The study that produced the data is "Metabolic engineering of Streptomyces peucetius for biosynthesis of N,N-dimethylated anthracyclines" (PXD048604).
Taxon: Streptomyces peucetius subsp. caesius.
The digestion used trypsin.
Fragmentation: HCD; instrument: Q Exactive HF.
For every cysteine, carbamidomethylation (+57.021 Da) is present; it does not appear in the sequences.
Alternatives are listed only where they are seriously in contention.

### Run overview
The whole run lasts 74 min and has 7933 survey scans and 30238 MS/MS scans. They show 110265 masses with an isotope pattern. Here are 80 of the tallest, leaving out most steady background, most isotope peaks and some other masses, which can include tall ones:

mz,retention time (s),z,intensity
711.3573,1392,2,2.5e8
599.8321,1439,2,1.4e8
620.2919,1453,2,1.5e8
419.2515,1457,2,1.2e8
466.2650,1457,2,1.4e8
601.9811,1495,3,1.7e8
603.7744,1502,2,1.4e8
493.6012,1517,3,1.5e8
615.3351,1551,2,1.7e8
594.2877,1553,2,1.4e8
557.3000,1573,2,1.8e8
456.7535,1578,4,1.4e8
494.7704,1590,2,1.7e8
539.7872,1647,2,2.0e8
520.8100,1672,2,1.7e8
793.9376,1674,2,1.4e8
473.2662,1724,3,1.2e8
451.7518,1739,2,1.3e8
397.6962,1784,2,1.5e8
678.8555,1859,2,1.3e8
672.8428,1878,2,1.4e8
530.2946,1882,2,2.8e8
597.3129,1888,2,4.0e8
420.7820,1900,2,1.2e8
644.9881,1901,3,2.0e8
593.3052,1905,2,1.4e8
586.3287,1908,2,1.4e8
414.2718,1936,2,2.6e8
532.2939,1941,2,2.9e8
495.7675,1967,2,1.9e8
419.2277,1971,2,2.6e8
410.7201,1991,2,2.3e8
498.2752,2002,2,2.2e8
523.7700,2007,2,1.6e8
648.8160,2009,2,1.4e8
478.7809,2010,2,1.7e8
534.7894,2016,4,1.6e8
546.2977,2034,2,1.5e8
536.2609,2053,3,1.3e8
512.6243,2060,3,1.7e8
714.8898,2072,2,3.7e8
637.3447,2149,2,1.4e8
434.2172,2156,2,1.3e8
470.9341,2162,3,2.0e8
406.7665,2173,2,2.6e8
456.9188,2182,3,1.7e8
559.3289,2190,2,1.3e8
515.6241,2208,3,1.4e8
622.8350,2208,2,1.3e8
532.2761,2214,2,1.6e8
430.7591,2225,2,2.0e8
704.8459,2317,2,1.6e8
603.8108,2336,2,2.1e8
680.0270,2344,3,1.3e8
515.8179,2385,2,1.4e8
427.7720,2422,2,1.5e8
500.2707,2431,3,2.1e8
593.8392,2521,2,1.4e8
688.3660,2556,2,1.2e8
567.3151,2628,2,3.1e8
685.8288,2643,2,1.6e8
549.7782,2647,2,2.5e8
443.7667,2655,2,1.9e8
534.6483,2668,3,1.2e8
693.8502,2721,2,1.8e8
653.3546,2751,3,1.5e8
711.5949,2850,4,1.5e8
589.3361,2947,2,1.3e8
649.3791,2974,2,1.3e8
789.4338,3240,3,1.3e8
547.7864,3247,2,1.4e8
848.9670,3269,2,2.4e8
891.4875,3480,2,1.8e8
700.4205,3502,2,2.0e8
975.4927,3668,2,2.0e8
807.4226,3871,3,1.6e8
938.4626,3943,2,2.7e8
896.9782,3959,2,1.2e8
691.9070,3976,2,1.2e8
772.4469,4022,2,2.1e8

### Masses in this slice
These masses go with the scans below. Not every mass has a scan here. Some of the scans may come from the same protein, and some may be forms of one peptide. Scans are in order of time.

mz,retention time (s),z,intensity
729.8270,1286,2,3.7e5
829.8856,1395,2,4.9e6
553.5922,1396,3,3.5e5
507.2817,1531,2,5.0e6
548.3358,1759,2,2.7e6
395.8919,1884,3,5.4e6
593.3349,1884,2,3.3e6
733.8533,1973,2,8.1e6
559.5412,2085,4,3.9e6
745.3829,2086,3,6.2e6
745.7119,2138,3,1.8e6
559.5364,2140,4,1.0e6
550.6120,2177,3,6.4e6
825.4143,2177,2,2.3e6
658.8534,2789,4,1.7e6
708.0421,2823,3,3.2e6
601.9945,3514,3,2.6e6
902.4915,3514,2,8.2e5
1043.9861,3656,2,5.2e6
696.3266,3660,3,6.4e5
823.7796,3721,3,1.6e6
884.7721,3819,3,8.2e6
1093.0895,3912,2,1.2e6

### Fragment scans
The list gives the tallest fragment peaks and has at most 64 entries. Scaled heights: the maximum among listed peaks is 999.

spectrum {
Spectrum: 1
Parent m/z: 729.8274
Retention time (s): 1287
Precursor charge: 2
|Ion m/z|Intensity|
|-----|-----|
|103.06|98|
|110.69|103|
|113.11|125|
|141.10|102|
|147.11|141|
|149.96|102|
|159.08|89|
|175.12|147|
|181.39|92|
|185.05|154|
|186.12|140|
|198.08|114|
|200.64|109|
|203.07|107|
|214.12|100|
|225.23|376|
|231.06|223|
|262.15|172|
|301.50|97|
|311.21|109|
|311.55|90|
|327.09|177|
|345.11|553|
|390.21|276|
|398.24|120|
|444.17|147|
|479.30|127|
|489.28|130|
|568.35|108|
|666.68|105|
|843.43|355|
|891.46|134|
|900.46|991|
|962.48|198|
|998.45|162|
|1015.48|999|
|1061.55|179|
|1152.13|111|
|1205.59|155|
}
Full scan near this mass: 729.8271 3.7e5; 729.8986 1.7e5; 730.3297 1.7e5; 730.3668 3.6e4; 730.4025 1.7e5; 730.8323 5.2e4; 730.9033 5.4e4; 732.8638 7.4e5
Candidates:
  DDNVDGPEQVQSR (very strong)
Protein: UPF0182 protein OGH68_24340 (OGH68_24340, A0ABY6II32)
Annotated peaks: y1 (175.12) | internal NV-CO (186.12) | a2 (203.07) | internal NV (214.12) | b2 (231.06) | y2 (262.15) | b3-H2O (327.09) | b3 (345.11) | y3 (390.21) | b4 (444.17) | y4 (489.28) | y7 (843.43) | y8 (900.46) | y9-NH3 (998.45) | y9 (1015.48)

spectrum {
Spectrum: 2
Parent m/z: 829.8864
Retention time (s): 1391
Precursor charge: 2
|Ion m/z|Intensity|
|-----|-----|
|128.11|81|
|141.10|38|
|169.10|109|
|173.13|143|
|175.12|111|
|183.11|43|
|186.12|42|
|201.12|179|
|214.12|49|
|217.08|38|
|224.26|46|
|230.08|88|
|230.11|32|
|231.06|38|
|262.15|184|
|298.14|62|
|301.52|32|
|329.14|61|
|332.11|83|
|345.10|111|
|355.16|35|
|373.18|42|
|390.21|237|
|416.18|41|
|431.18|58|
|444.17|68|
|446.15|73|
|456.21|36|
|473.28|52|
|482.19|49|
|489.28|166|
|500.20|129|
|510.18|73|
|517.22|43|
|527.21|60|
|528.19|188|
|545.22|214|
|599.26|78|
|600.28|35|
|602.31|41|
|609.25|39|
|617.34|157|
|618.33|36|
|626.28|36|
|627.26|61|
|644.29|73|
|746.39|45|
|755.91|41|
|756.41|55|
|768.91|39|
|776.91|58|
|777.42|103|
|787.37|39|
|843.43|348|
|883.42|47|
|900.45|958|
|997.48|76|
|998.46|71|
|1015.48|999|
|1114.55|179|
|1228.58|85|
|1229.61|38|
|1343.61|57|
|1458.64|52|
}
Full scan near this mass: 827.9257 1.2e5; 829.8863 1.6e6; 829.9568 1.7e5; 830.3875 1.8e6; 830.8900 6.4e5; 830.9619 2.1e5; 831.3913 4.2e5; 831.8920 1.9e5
Compared with scan 1, this peptide measures about 200.12 Da heavier. Shared peaks include that scan's y1, y2, y3, y4, y7, y8 and y9. Shifted by that mass: scan 1's b2 to 431.18 (b4 here), b3 to 545.22 (b5 here), b4 to 644.29 (b6 here).
Candidates:
  VTDDNVDGPEQVQSR (very strong)
Protein: UPF0182 protein OGH68_24340 (OGH68_24340, A0ABY6II32)
Annotated peaks: a2 (173.13) | y1 (175.12) | b2-H2O (183.11) | internal NV-CO (186.12) | b2 (201.12) | internal NV (214.12) | internal TD (217.08) | internal DN (230.08) | internal DD (231.06) | y2 (262.15) | b3-H2O (298.14) | internal DNV (329.14) | internal TDD (332.11) | internal DDN (345.10) | internal PEQ (355.16) | y3-NH3 (373.18) | y3 (390.21) | b4 (431.18) | internal DDNV (444.17) | internal TDDN (446.15) | y4 (489.28) | a5 (517.22) | b5-H2O (527.21) | b5-NH3 (528.19) | b5 (545.22) | y5 (617.34) | b6-H2O (626.28) | b6-NH3 (627.26) | b6 (644.29) | y7 (843.43) | y8-NH3 (883.42) | y8 (900.45) | y9-H2O (997.48) | y9-NH3 (998.46) | y9 (1015.48) | y10 (1114.55) | y11 (1228.58) | y12 (1343.61) | y13 (1458.64)

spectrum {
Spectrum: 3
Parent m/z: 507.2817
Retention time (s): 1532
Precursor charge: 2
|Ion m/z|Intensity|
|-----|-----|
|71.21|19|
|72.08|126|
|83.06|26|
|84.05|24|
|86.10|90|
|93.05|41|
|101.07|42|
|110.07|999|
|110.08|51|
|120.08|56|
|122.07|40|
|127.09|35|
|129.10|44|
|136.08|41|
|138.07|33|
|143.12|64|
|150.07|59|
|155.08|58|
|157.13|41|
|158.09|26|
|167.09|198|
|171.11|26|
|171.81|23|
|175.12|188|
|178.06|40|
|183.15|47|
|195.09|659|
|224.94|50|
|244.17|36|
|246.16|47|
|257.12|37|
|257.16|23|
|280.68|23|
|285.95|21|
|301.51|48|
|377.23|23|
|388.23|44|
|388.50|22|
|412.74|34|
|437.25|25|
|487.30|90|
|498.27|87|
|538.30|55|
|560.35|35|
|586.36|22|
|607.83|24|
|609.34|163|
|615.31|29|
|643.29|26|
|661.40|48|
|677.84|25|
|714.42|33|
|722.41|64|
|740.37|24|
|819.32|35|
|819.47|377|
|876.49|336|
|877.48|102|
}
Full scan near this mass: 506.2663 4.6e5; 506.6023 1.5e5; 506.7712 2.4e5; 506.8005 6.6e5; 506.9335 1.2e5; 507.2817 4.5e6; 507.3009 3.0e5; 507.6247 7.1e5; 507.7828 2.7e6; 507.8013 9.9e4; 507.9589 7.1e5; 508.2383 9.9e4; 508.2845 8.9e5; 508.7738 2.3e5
Candidates:
  HGPIATYVR (very strong)
Protein: UPF0182 protein OGH68_24340 (OGH68_24340, A0ABY6II32)
Annotated peaks: imm V (72.08) | imm L/I (86.10) | imm H (110.07) | internal GP-CO (127.09) | imm Y (136.08) | internal GP (155.08) | y1-NH3 (158.09) | a2 (167.09) | y1 (175.12) | b2 (195.09) | y2-NH3 (257.16) | y3 (437.25) | precursor-H2O^2 (498.27) | y4 (538.30) | y5 (609.34) | y6 (722.41) | b7 (740.37) | y7 (819.47) | y8 (876.49)

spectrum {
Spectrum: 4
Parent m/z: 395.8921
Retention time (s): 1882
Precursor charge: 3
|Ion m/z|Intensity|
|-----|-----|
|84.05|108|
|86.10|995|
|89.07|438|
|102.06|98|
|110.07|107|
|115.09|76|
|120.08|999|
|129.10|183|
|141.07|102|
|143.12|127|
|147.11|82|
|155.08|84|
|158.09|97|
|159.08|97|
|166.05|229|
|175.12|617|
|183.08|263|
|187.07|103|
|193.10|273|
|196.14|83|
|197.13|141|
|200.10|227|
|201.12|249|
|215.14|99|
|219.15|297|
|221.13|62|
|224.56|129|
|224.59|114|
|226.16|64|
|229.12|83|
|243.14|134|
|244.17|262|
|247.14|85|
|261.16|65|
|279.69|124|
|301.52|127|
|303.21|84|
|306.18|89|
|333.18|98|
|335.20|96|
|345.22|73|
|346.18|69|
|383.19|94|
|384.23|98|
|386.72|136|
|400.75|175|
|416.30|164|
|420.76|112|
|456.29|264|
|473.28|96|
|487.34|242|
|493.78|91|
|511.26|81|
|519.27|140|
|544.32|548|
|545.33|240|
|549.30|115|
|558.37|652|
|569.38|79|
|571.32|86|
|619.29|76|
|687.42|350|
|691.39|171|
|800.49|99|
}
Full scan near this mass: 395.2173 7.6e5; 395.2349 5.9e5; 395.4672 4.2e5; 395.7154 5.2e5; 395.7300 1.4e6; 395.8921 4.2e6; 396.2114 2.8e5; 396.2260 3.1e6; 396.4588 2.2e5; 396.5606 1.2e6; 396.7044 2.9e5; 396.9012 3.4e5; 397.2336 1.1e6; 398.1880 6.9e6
Candidates:
  AQADLEAALKR (very strong)
Protein: UPF0182 protein OGH68_24340 (OGH68_24340, A0ABY6II32)
Annotated peaks: imm E-H2O (84.05) | imm L/I (86.10) | imm E (102.06) | y1-NH3 (158.09) | y1 (175.12) | b2-NH3 (183.08) | b2 (200.10) | y4^2 (244.17) | y5^2 (279.69) | y2 (303.21) | y6-H2O^2 (335.20) | y7^2 (400.75) | y3 (416.30) | y4 (487.34) | y9^2 (493.78) | y10-NH3^2 (549.30) | y5 (558.37) | y6 (687.42) | y7 (800.49)

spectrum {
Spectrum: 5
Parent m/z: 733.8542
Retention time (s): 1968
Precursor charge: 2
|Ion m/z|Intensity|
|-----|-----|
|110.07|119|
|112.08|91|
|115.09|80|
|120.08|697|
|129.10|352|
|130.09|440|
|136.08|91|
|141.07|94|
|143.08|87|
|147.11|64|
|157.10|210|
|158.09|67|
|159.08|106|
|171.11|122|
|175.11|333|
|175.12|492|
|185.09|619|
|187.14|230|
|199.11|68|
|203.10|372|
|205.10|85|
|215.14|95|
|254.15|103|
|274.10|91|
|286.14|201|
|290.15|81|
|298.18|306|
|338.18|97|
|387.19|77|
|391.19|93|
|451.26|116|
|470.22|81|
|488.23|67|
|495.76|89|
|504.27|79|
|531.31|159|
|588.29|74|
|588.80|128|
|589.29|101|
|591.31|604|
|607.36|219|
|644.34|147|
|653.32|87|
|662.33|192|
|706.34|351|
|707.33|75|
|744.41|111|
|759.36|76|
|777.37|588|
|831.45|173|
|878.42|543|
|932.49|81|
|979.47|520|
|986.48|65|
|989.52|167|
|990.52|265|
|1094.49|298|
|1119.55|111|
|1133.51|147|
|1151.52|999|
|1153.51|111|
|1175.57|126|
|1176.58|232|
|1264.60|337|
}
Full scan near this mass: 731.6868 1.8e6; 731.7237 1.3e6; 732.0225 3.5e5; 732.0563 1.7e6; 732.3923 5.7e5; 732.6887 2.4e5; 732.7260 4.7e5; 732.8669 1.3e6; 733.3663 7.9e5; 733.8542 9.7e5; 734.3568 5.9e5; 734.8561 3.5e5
Candidates:
  TTLGDTTADSLTDR (very strong)
Protein: UPF0182 protein OGH68_24340 (OGH68_24340, A0ABY6II32)
Annotated peaks: y1-NH3 (158.09) | internal LG (171.11) | a2 (175.11) | y1 (175.12) | b2-H2O (185.09) | internal TL-CO (187.14) | b2 (203.10) | internal TL (215.14) | internal GDT (274.10) | internal LGD (286.14) | y2 (290.15) | b3-H2O (298.18) | internal TLGD (387.19) | y3 (391.19) | b5 (488.23) | y5 (591.31) | y6 (706.34) | y7-H2O (759.36) | y7 (777.37) | y8 (878.42) | y9 (979.47) | y10 (1094.49) | y11-H2O (1133.51) | y11 (1151.52) | y12 (1264.60)

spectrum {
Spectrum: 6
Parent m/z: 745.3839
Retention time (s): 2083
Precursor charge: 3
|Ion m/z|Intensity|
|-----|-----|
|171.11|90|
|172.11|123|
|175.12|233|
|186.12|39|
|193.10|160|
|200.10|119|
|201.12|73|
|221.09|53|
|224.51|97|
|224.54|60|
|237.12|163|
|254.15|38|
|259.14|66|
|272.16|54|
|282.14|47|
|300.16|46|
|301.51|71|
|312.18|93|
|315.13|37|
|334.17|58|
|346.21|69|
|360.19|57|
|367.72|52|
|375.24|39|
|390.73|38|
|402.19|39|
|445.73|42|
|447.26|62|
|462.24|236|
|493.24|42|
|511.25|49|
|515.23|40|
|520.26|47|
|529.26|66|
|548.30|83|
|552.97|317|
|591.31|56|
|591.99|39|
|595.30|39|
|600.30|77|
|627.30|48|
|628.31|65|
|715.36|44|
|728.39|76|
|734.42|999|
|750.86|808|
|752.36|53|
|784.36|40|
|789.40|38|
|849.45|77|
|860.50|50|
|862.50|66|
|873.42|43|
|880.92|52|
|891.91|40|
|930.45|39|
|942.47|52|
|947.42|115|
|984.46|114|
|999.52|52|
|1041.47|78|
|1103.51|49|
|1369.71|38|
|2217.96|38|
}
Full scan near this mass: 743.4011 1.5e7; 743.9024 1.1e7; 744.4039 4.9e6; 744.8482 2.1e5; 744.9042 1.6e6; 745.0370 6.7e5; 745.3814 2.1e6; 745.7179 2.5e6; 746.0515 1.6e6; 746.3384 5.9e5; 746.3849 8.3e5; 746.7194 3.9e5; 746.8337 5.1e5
Candidates:
  GYIEDRRPNANVDPYVVTR (strong)
Annotated peaks: y1 (175.12) | a2 (193.10) | internal VT (201.12) | b2 (221.09) | y2-NH3 (259.14) | b3 (334.17) | internal PYV (360.19) | y6^2 (367.72) | y3 (375.24) | b7^2 (445.73) | y6 (734.42) | b13^2 (750.86) | y7 (849.45) | b7-NH3 (873.42) | b15^2 (880.92) | b16^2 (930.45) | y16-NH3^2 (942.47)

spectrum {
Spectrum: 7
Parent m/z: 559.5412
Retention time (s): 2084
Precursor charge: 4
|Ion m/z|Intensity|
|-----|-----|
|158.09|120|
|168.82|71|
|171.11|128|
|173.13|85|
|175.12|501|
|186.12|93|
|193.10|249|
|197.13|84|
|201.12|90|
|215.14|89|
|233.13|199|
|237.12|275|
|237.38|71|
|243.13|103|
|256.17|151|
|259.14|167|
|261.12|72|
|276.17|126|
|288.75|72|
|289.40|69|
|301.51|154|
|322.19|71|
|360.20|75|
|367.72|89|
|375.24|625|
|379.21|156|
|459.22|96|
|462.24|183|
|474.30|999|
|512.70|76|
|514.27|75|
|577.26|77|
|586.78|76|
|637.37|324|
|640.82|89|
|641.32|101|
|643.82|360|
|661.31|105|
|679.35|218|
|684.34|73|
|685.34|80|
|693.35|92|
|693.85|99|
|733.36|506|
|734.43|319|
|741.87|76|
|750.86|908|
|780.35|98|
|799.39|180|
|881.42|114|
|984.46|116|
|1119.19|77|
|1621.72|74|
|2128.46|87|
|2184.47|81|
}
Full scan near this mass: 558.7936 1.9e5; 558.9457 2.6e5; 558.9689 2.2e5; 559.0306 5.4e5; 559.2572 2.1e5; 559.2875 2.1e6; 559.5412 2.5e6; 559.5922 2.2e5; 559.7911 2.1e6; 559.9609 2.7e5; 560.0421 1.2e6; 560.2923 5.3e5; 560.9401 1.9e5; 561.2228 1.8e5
Candidates:
  GYIEDRRPNANVDPYVVTR at M+1 (very strong)
Annotated peaks: y1-NH3 (158.09) | internal VT-CO (173.13) | y1 (175.12) | a2 (193.10) | internal VT (201.12) | internal IE-CO (215.14) | internal PY-CO (233.13) | internal IE (243.13) | y2-NH3 (259.14) | internal PY (261.12) | y2 (276.17) | y6^2 (367.72) | y3 (375.24) | y4 (474.30) | y5 (637.37) | b11^2 (643.82) | b12-H2O^2 (684.34) | b12^2 (693.35) | b12^2+i (693.85) | y6 (734.43) | b13-H2O^2 (741.87) | b13^2 (750.86) | b14^2 (799.39)

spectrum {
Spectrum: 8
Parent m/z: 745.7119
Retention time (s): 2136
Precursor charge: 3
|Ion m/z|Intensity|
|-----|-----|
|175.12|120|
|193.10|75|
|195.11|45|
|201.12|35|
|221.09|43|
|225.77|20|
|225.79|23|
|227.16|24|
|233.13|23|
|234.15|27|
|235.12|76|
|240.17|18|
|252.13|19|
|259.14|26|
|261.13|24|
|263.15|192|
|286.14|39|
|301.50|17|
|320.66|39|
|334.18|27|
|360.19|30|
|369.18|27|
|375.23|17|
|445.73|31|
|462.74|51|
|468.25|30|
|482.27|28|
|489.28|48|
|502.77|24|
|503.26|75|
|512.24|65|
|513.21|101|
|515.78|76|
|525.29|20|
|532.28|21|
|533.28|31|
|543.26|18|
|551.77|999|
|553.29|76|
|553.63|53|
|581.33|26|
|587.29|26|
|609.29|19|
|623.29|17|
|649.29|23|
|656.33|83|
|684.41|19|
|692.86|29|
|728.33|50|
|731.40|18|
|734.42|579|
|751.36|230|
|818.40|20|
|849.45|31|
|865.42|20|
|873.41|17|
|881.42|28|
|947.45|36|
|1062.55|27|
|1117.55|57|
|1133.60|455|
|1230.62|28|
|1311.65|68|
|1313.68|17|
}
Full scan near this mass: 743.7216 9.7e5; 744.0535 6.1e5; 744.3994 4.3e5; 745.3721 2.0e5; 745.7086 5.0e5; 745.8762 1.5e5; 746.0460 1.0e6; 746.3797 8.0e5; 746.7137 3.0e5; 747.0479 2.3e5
Against scan 6, the neutral mass is about 0.98 Da heavier. Shared peaks include scan 6's b2, b3, b7^2, y1, y3, y6 and y7. Shifted by that mass, divided by the ion's charge: that scan's b13^2 to 751.36, b15^2 to 881.42.
Candidates:
  GYIEDRRPN[Deamidated]ANVDPYVVTR (very strong)
Annotated peaks: y1 (175.12) | a2 (193.10) | internal VT (201.12) | b2 (221.09) | internal PY-CO (233.13) | y2-NH3 (259.14) | internal PY (261.13) | b3 (334.18) | internal PYV (360.19) | y3 (375.23) | b7^2 (445.73) | internal DRRP (525.29) | b9-NH3^2 (543.26) | b9^2 (551.77) | b10^2 (587.29) | y6 (734.42) | b13^2 (751.36) | y7 (849.45) | b15^2 (881.42) | y9 (1062.55) | y10 (1133.60) | y11-H2O (1230.62)

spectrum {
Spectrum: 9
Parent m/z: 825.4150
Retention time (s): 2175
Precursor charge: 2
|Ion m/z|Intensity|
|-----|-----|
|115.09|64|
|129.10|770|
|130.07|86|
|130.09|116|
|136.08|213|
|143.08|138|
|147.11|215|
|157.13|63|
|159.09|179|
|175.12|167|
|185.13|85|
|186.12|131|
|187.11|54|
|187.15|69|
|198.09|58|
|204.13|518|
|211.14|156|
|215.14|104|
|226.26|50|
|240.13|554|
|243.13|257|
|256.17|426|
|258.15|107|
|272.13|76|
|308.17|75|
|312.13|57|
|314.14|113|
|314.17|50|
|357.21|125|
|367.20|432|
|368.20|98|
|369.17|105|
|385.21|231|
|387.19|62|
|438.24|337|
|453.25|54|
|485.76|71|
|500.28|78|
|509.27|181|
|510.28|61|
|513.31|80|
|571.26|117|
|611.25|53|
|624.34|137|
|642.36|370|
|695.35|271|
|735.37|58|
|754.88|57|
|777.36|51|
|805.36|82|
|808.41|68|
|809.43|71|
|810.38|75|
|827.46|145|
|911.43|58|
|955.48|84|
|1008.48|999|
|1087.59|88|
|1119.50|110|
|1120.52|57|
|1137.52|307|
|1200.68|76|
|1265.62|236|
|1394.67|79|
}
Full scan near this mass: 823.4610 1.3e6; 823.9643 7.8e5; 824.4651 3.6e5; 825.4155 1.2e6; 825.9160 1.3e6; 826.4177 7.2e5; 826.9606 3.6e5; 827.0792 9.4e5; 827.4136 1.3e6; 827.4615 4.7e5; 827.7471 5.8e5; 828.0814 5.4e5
Candidates:
  AALEKEPTDWAAYGK (very strong)
Protein: UPF0182 protein OGH68_24340 (OGH68_24340, A0ABY6II32)
Annotated peaks: a2 (115.09) | y1-H2O (129.10) | y1-NH3 (130.09) | imm Y (136.08) | b2 (143.08) | y1 (147.11) | internal AL-CO (157.13) | imm W (159.09) | internal AL (185.13) | y2-H2O (186.12) | y2-NH3 (187.11) | y2 (204.13) | internal LE-CO (215.14) | internal EK-H2O (240.13) | internal LE (243.13) | b3 (256.17) | internal EK (258.15) | internal PTD (314.14) | internal ALE (314.17) | a4 (357.21) | y3 (367.20) | b4 (385.21) | internal EKE (387.19) | y4 (438.24) | internal LEKE (500.28) | y5 (509.27) | b5 (513.31) | b6-H2O (624.34) | b6 (642.36) | y6 (695.35) | y7 (810.38) | y8 (911.43) | b9 (955.48) | y9 (1008.48) | y10-H2O (1119.50) | y10 (1137.52) | y11 (1265.62) | y12 (1394.67)

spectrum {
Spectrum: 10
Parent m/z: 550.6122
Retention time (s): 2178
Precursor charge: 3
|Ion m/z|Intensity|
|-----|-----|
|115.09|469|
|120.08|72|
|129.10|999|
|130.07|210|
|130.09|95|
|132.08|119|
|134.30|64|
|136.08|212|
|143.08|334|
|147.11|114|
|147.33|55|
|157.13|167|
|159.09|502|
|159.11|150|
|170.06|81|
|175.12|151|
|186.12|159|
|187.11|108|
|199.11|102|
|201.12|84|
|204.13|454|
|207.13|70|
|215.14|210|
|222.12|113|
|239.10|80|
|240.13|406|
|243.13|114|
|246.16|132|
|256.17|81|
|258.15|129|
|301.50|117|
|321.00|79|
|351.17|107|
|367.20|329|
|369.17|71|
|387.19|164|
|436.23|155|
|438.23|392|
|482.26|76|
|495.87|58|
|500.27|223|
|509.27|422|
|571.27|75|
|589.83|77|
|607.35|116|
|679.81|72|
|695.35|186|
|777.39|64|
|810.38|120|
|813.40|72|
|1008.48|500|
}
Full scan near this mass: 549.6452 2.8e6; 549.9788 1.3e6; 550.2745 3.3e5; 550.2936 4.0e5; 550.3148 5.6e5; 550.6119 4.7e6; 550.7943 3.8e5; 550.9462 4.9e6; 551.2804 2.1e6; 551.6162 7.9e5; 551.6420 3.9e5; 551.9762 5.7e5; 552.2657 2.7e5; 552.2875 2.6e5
Same neutral mass as scan 9, in a different charge state and at about the same time. Shared peaks include that scan's y1, y2, y3, y4, y5, y6, y7 and y9.
Candidates:
  AALEKEPTDWAAYGK (very strong)
Protein: UPF0182 protein OGH68_24340 (OGH68_24340, A0ABY6II32)
Annotated peaks: a2 (115.09) | y1-H2O (129.10) | y1-NH3 (130.09) | imm Y (136.08) | b2 (143.08) | y1 (147.11) | imm W (159.09) | y2-H2O (186.12) | y2-NH3 (187.11) | internal PT (199.11) | y2 (204.13) | internal LE-CO (215.14) | internal EK-H2O (240.13) | internal LE (243.13) | b3 (256.17) | internal EK (258.15) | y3 (367.20) | internal EKE-H2O (369.17) | internal EKE (387.19) | y4 (438.23) | internal LEKE (500.27) | y5 (509.27) | y6 (695.35) | y7 (810.38) | y9 (1008.48)

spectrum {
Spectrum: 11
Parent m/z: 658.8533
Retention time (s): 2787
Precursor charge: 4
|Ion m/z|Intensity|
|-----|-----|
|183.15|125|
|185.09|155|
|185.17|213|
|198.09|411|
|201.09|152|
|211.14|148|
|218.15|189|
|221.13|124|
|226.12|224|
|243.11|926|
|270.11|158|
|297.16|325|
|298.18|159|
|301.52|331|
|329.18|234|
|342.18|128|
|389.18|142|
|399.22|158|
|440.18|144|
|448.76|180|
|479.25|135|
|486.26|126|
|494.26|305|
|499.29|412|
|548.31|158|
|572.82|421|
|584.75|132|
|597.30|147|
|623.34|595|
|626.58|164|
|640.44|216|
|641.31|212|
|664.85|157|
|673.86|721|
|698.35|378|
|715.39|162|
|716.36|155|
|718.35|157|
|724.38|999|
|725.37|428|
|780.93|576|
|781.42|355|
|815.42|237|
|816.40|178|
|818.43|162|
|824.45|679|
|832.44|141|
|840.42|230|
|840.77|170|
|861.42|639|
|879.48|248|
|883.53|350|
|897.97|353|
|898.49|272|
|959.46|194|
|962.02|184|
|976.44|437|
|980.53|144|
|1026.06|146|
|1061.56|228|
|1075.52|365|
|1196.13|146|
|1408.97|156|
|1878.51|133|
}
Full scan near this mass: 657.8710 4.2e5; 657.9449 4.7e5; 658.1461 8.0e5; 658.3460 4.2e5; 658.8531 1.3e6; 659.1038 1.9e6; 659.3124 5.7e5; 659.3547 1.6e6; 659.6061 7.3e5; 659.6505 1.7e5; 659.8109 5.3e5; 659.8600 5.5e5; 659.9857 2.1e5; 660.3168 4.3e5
Candidates:
  LPGDKAQQFSLTTTFTPSGRPNLR (very strong)
Protein: UPF0182 protein OGH68_24340 (OGH68_24340, A0ABY6II32)
Annotated peaks: a2 (183.15) | internal PS (185.09) | b2 (211.14) | internal PGD (270.11) | y8^2 (448.76) | b5-NH3 (494.26) | y9^2 (499.29) | y10^2 (572.82) | internal PGDKAQ (597.30) | y11^2 (623.34) | y12-H2O^2 (664.85) | y12^2 (673.86) | y13-H2O^2 (715.39) | y13^2 (724.38) | y14^2 (780.93) | b15^2 (818.43) | y15^2 (824.45) | y23^3 (840.42) | y8-NH3 (879.48) | y16^2 (897.97) | y17^2 (962.02) | y9-NH3 (980.53) | y18^2 (1026.06) | y19^2 (1061.56)

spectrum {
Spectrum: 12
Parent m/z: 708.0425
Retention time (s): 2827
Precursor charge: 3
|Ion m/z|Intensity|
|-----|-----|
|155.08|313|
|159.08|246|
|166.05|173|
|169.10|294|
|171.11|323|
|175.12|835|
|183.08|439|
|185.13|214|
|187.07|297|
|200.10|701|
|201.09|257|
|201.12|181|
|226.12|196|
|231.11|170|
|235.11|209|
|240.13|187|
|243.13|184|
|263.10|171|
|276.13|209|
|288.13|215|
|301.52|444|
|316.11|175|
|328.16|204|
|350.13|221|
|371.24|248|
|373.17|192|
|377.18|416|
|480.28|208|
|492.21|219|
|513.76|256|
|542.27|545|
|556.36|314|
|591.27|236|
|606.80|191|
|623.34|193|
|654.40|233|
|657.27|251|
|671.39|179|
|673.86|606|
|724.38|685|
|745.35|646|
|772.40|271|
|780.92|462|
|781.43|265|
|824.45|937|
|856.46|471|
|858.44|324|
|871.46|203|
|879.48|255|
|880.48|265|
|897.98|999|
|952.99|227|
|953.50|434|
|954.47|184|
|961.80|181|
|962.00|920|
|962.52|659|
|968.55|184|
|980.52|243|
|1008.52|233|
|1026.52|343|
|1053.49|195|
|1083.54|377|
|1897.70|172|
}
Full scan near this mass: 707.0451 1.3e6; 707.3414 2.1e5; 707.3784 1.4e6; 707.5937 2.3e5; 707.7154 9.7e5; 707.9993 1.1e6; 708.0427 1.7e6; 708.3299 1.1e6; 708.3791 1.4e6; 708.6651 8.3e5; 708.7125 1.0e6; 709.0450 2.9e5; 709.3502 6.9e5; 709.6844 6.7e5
Compared with scan 11, the neutral mass is about 510.28 Da lighter. The peaks in common include that scan's y11^2, y12^2, y13^2, y14^2, y15^2, y16^2 and y17^2.
Candidates:
  AQQFSLTTTFTPSGRPNLR (strong)
Protein: UPF0182 protein OGH68_24340 (OGH68_24340, A0ABY6II32)
Annotated peaks: y1 (175.12) | b2-NH3 (183.08) | b2 (200.10) | internal SL (201.12) | internal FS (235.11) | internal QF (276.13) | b3 (328.16) | y11^2 (623.34) | y12^2 (673.86) | y13^2 (724.38) | y14-NH3^2 (772.40) | y14^2 (780.92) | y7-H2O (781.43) | y15^2 (824.45) | y8-NH3 (879.48) | y8-NH3+i (880.48) | y16^2 (897.98) | y17-H2O^2 (952.99) | y17-NH3^2 (953.50) | y17^2 (962.00) | y9-NH3 (980.52)

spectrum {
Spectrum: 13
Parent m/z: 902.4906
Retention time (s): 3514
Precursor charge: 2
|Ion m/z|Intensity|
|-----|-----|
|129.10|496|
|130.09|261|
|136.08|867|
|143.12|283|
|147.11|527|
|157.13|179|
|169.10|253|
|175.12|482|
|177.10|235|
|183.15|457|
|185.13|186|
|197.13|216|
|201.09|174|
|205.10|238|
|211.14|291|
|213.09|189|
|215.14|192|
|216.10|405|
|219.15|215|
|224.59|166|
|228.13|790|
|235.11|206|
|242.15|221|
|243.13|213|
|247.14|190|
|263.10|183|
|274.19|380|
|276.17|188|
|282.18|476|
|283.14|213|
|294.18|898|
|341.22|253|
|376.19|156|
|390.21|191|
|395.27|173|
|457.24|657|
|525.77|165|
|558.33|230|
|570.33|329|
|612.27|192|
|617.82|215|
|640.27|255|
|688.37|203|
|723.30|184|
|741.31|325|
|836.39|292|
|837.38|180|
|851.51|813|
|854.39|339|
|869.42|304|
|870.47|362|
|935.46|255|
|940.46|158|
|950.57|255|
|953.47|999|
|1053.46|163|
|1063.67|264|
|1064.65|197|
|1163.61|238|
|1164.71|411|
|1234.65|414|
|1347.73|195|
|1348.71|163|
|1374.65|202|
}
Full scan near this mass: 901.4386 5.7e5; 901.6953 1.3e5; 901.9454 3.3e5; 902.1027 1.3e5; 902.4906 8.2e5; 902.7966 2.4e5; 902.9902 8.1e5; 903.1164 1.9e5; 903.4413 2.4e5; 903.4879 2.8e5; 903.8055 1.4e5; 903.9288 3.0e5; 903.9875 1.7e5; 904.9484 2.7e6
Candidates:
  SQETGHTIVPLALYFK (very strong)
Protein: SsrA-binding protein (smpB, A0ABY6I5X4)
Annotated peaks: y1-H2O (129.10) | y1-NH3 (130.09) | imm Y (136.08) | y1 (147.11) | internal LA-CO (157.13) | internal PL-CO (183.15) | internal LA (185.13) | internal VP (197.13) | internal PL (211.14) | internal TI (215.14) | b2 (216.10) | y2-H2O (276.17) | internal PLA (282.18) | y2 (294.18) | internal PLAL (395.27) | y3 (457.24) | b10^2 (525.77) | internal PLALY (558.33) | y4 (570.33) | a6 (612.27) | b12^2 (617.82) | b6 (640.27) | b7-H2O (723.30) | b7 (741.31) | b8-H2O (836.39) | b8-NH3 (837.38) | y7 (851.51) | b9-H2O (935.46) | y8 (950.57) | b9 (953.47) | b11 (1163.61) | y10 (1164.71) | b12 (1234.65) | b13 (1347.73)

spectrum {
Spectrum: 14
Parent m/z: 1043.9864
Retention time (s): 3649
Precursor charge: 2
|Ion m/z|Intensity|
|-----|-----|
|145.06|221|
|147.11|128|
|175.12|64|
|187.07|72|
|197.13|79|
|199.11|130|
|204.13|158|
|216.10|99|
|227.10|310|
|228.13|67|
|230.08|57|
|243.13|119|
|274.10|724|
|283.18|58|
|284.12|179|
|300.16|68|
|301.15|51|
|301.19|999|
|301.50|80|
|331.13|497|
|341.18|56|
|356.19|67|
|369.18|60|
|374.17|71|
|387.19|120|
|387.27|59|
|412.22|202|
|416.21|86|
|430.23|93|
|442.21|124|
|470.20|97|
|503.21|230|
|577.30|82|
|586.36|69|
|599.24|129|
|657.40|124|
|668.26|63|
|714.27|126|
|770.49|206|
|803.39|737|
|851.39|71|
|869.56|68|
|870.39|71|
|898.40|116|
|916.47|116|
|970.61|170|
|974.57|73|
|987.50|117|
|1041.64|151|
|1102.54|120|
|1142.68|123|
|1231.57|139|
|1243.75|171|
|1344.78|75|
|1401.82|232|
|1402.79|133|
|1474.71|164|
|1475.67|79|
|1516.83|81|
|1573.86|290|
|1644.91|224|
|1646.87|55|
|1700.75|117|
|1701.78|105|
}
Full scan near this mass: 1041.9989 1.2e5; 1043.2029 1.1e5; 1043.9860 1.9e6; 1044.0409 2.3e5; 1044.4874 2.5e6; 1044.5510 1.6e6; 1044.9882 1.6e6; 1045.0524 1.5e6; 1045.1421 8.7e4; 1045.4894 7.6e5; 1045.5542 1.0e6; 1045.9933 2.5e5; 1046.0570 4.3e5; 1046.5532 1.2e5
Candidates:
  SGELPEGWEDALPEFEPGK (very strong)
Annotated peaks: b2 (145.06) | y1 (147.11) | internal GE (187.07) | internal PE-CO (199.11) | y2 (204.13) | internal PE (227.10) | internal EL (243.13) | b3 (274.10) | y3-H2O (283.18) | internal PEG (284.12) | internal GEL (300.16) | y3 (301.19) | b4-H2O (369.18) | internal PEF (374.17) | b4 (387.19) | y4-H2O (412.22) | y4 (430.23) | internal PEGW (470.20) | internal PEFE (503.21) | y5 (577.30) | internal PEGWE (599.24) | internal PEGWED (714.27) | y7 (803.39) | y8 (916.47) | y9 (987.50) | y10 (1102.54) | y11 (1231.57) | y13 (1474.71) | y15 (1700.75)
Another precursor seems to contribute: TNDIAGDGTTTATVLAQALVR (2+, m/z 1044.55): y1 (175.12) | b2 (216.10) | b3 (331.13) | y3 (387.27) | y6 (657.40) | y7 (770.49) | y8 (869.56) | y9 (970.61) | y10 (1041.64) | y11 (1142.68) | y13 (1344.78) | y15 (1516.83)

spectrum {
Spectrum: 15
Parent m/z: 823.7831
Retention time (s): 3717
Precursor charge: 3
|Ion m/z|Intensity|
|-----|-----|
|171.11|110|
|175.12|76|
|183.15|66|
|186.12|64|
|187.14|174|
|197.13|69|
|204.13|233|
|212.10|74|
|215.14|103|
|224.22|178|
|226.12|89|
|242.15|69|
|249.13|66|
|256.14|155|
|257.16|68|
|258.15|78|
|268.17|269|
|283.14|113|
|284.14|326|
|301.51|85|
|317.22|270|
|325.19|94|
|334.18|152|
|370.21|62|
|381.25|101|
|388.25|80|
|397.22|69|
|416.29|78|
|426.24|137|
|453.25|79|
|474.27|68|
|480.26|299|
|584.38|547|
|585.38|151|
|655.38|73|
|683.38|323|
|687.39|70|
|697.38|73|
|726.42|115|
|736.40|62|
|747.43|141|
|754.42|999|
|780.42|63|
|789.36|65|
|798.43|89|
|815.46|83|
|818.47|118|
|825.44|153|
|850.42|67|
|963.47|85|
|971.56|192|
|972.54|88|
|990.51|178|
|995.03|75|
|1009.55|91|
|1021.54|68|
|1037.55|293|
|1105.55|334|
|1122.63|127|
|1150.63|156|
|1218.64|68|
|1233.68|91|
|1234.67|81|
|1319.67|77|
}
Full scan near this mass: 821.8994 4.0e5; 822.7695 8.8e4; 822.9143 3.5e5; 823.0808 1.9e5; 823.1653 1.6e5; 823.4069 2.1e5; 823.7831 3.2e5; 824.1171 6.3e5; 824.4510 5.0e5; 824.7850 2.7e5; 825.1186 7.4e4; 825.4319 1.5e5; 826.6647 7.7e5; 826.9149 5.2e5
Candidates:
  QRVEAVAPWLTIDGDAYPAVIGK (strong)
Protein: UPF0182 protein OGH68_24340 (OGH68_24340, A0ABY6II32)
Annotated peaks: internal AV (171.11) | y2-H2O (186.12) | internal LT-CO (187.14) | internal LT-H2O (197.13) | y2 (204.13) | internal LT (215.14) | internal AVA (242.15) | internal PW-CO (256.14) | internal VAP (268.17) | internal PW (284.14) | y3 (317.22) | internal PAVI (381.25) | internal PWL (397.22) | y4 (416.29) | b8^2 (426.24) | y6 (584.38) | b6 (683.38) | b7-H2O (736.40) | y7 (747.43) | b7 (754.42) | y8 (818.47) | y10 (990.51) | b9 (1037.55) | y11 (1105.55) | b10 (1150.63) | y12 (1218.64) | b11-H2O (1233.68) | b11-NH3 (1234.67) | y13 (1319.67)

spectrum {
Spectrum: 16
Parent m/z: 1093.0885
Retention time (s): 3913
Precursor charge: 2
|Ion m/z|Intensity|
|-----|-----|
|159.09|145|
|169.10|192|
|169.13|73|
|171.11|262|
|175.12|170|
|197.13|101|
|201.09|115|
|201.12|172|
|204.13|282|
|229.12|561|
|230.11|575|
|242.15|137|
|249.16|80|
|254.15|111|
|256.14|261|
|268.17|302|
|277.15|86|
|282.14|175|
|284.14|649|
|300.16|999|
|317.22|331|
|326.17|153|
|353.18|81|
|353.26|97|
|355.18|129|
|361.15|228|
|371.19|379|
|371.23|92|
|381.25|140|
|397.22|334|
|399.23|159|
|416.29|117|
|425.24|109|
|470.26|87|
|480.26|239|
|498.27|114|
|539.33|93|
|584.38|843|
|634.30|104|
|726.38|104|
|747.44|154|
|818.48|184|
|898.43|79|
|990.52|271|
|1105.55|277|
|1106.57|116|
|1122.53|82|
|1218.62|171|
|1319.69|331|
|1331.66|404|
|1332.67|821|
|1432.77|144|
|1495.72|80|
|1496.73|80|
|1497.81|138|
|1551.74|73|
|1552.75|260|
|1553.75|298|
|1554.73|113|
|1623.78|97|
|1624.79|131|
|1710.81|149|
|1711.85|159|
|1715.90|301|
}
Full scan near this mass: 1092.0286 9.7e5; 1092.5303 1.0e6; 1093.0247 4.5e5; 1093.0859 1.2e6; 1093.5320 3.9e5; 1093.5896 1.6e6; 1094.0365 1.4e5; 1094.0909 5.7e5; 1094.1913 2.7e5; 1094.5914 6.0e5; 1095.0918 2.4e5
Relative to scan 15, this peptide measures about 284.17 Da lighter. Shared peaks include that scan's y4, y6, y7, y8, y10, y11, y12 and y13. Shifted by that mass: scan 15's b6 to 399.23 (b4 here), b7 to 470.26 (b5 here).
Candidates:
  VEAVAPWLTIDGDAYPAVIGK (very strong)
Protein: UPF0182 protein OGH68_24340 (OGH68_24340, A0ABY6II32)
Annotated peaks: imm W (159.09) | a2 (201.12) | y2 (204.13) | b2 (229.12) | internal AVA (242.15) | internal VAP (268.17) | b3-H2O (282.14) | b3 (300.16) | y3 (317.22) | internal APW (355.18) | a4 (371.23) | internal PAVI (381.25) | internal PWL (397.22) | b4 (399.23) | y4 (416.29) | b5 (470.26) | internal PWLT (498.27) | y6 (584.38) | internal PWLTID (726.38) | y7 (747.44) | y8 (818.48) | y10 (990.52) | y11 (1105.55) | y12 (1218.62) | y13 (1319.69) | y14 (1432.77) | y16 (1715.90)
Another precursor seems to contribute: TQMLSAGYPLSAVTEALCDR (2+, m/z 1092.03): y1 (175.12) | b2 (230.11) | b3 (361.15) | y5 (634.30) | y12 (1331.66) | y14 (1551.74)

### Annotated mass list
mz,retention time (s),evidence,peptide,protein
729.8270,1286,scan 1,DDNVDGPEQVQSR,UPF0182 protein OGH68_24340 (A0ABY6II32)
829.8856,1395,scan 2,VTDDNVDGPEQVQSR,UPF0182 protein OGH68_24340 (A0ABY6II32)
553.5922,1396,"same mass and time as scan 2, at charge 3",VTDDNVDGPEQVQSR,UPF0182 protein OGH68_24340 (A0ABY6II32)
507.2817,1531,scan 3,HGPIATYVR,UPF0182 protein OGH68_24340 (A0ABY6II32)
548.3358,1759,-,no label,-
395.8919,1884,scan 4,AQADLEAALKR,UPF0182 protein OGH68_24340 (A0ABY6II32)
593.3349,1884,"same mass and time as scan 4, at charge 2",AQADLEAALKR,UPF0182 protein OGH68_24340 (A0ABY6II32)
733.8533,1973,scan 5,TTLGDTTADSLTDR,UPF0182 protein OGH68_24340 (A0ABY6II32)
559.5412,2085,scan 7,GYIEDRRPNANVDPYVVTR at M+1,-
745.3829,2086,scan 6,GYIEDRRPNANVDPYVVTR,-
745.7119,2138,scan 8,GYIEDRRPN[Deamidated]ANVDPYVVTR,-
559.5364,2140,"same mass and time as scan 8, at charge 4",GYIEDRRPN[Deamidated]ANVDPYVVTR,-
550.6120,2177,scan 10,AALEKEPTDWAAYGK,UPF0182 protein OGH68_24340 (A0ABY6II32)
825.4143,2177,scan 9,AALEKEPTDWAAYGK,UPF0182 protein OGH68_24340 (A0ABY6II32)
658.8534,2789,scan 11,LPGDKAQQFSLTTTFTPSGRPNLR,UPF0182 protein OGH68_24340 (A0ABY6II32)
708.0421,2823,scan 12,AQQFSLTTTFTPSGRPNLR,UPF0182 protein OGH68_24340 (A0ABY6II32)
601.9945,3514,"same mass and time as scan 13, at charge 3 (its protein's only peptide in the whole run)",SQETGHTIVPLALYFK,smpB (rests on one peptide)
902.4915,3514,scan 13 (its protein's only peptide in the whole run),SQETGHTIVPLALYFK,smpB (rests on one peptide)
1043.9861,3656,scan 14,SGELPEGWEDALPEFEPGK,-
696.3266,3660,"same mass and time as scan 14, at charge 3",SGELPEGWEDALPEFEPGK,-
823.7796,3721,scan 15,QRVEAVAPWLTIDGDAYPAVIGK,UPF0182 protein OGH68_24340 (A0ABY6II32)
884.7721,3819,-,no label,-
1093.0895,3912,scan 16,VEAVAPWLTIDGDAYPAVIGK,UPF0182 protein OGH68_24340 (A0ABY6II32)

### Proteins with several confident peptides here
- Scans 1, 2, 3, 4, 5, 9, 10, 11, 12, 15 and 16: 10 peptides of UPF0182 protein OGH68_24340 (OGH68_24340, A0ABY6II32). These scans cover residues 560-582, 603-616, 737-760, 782-796, 800-808 and 923-948 of its 988 residues.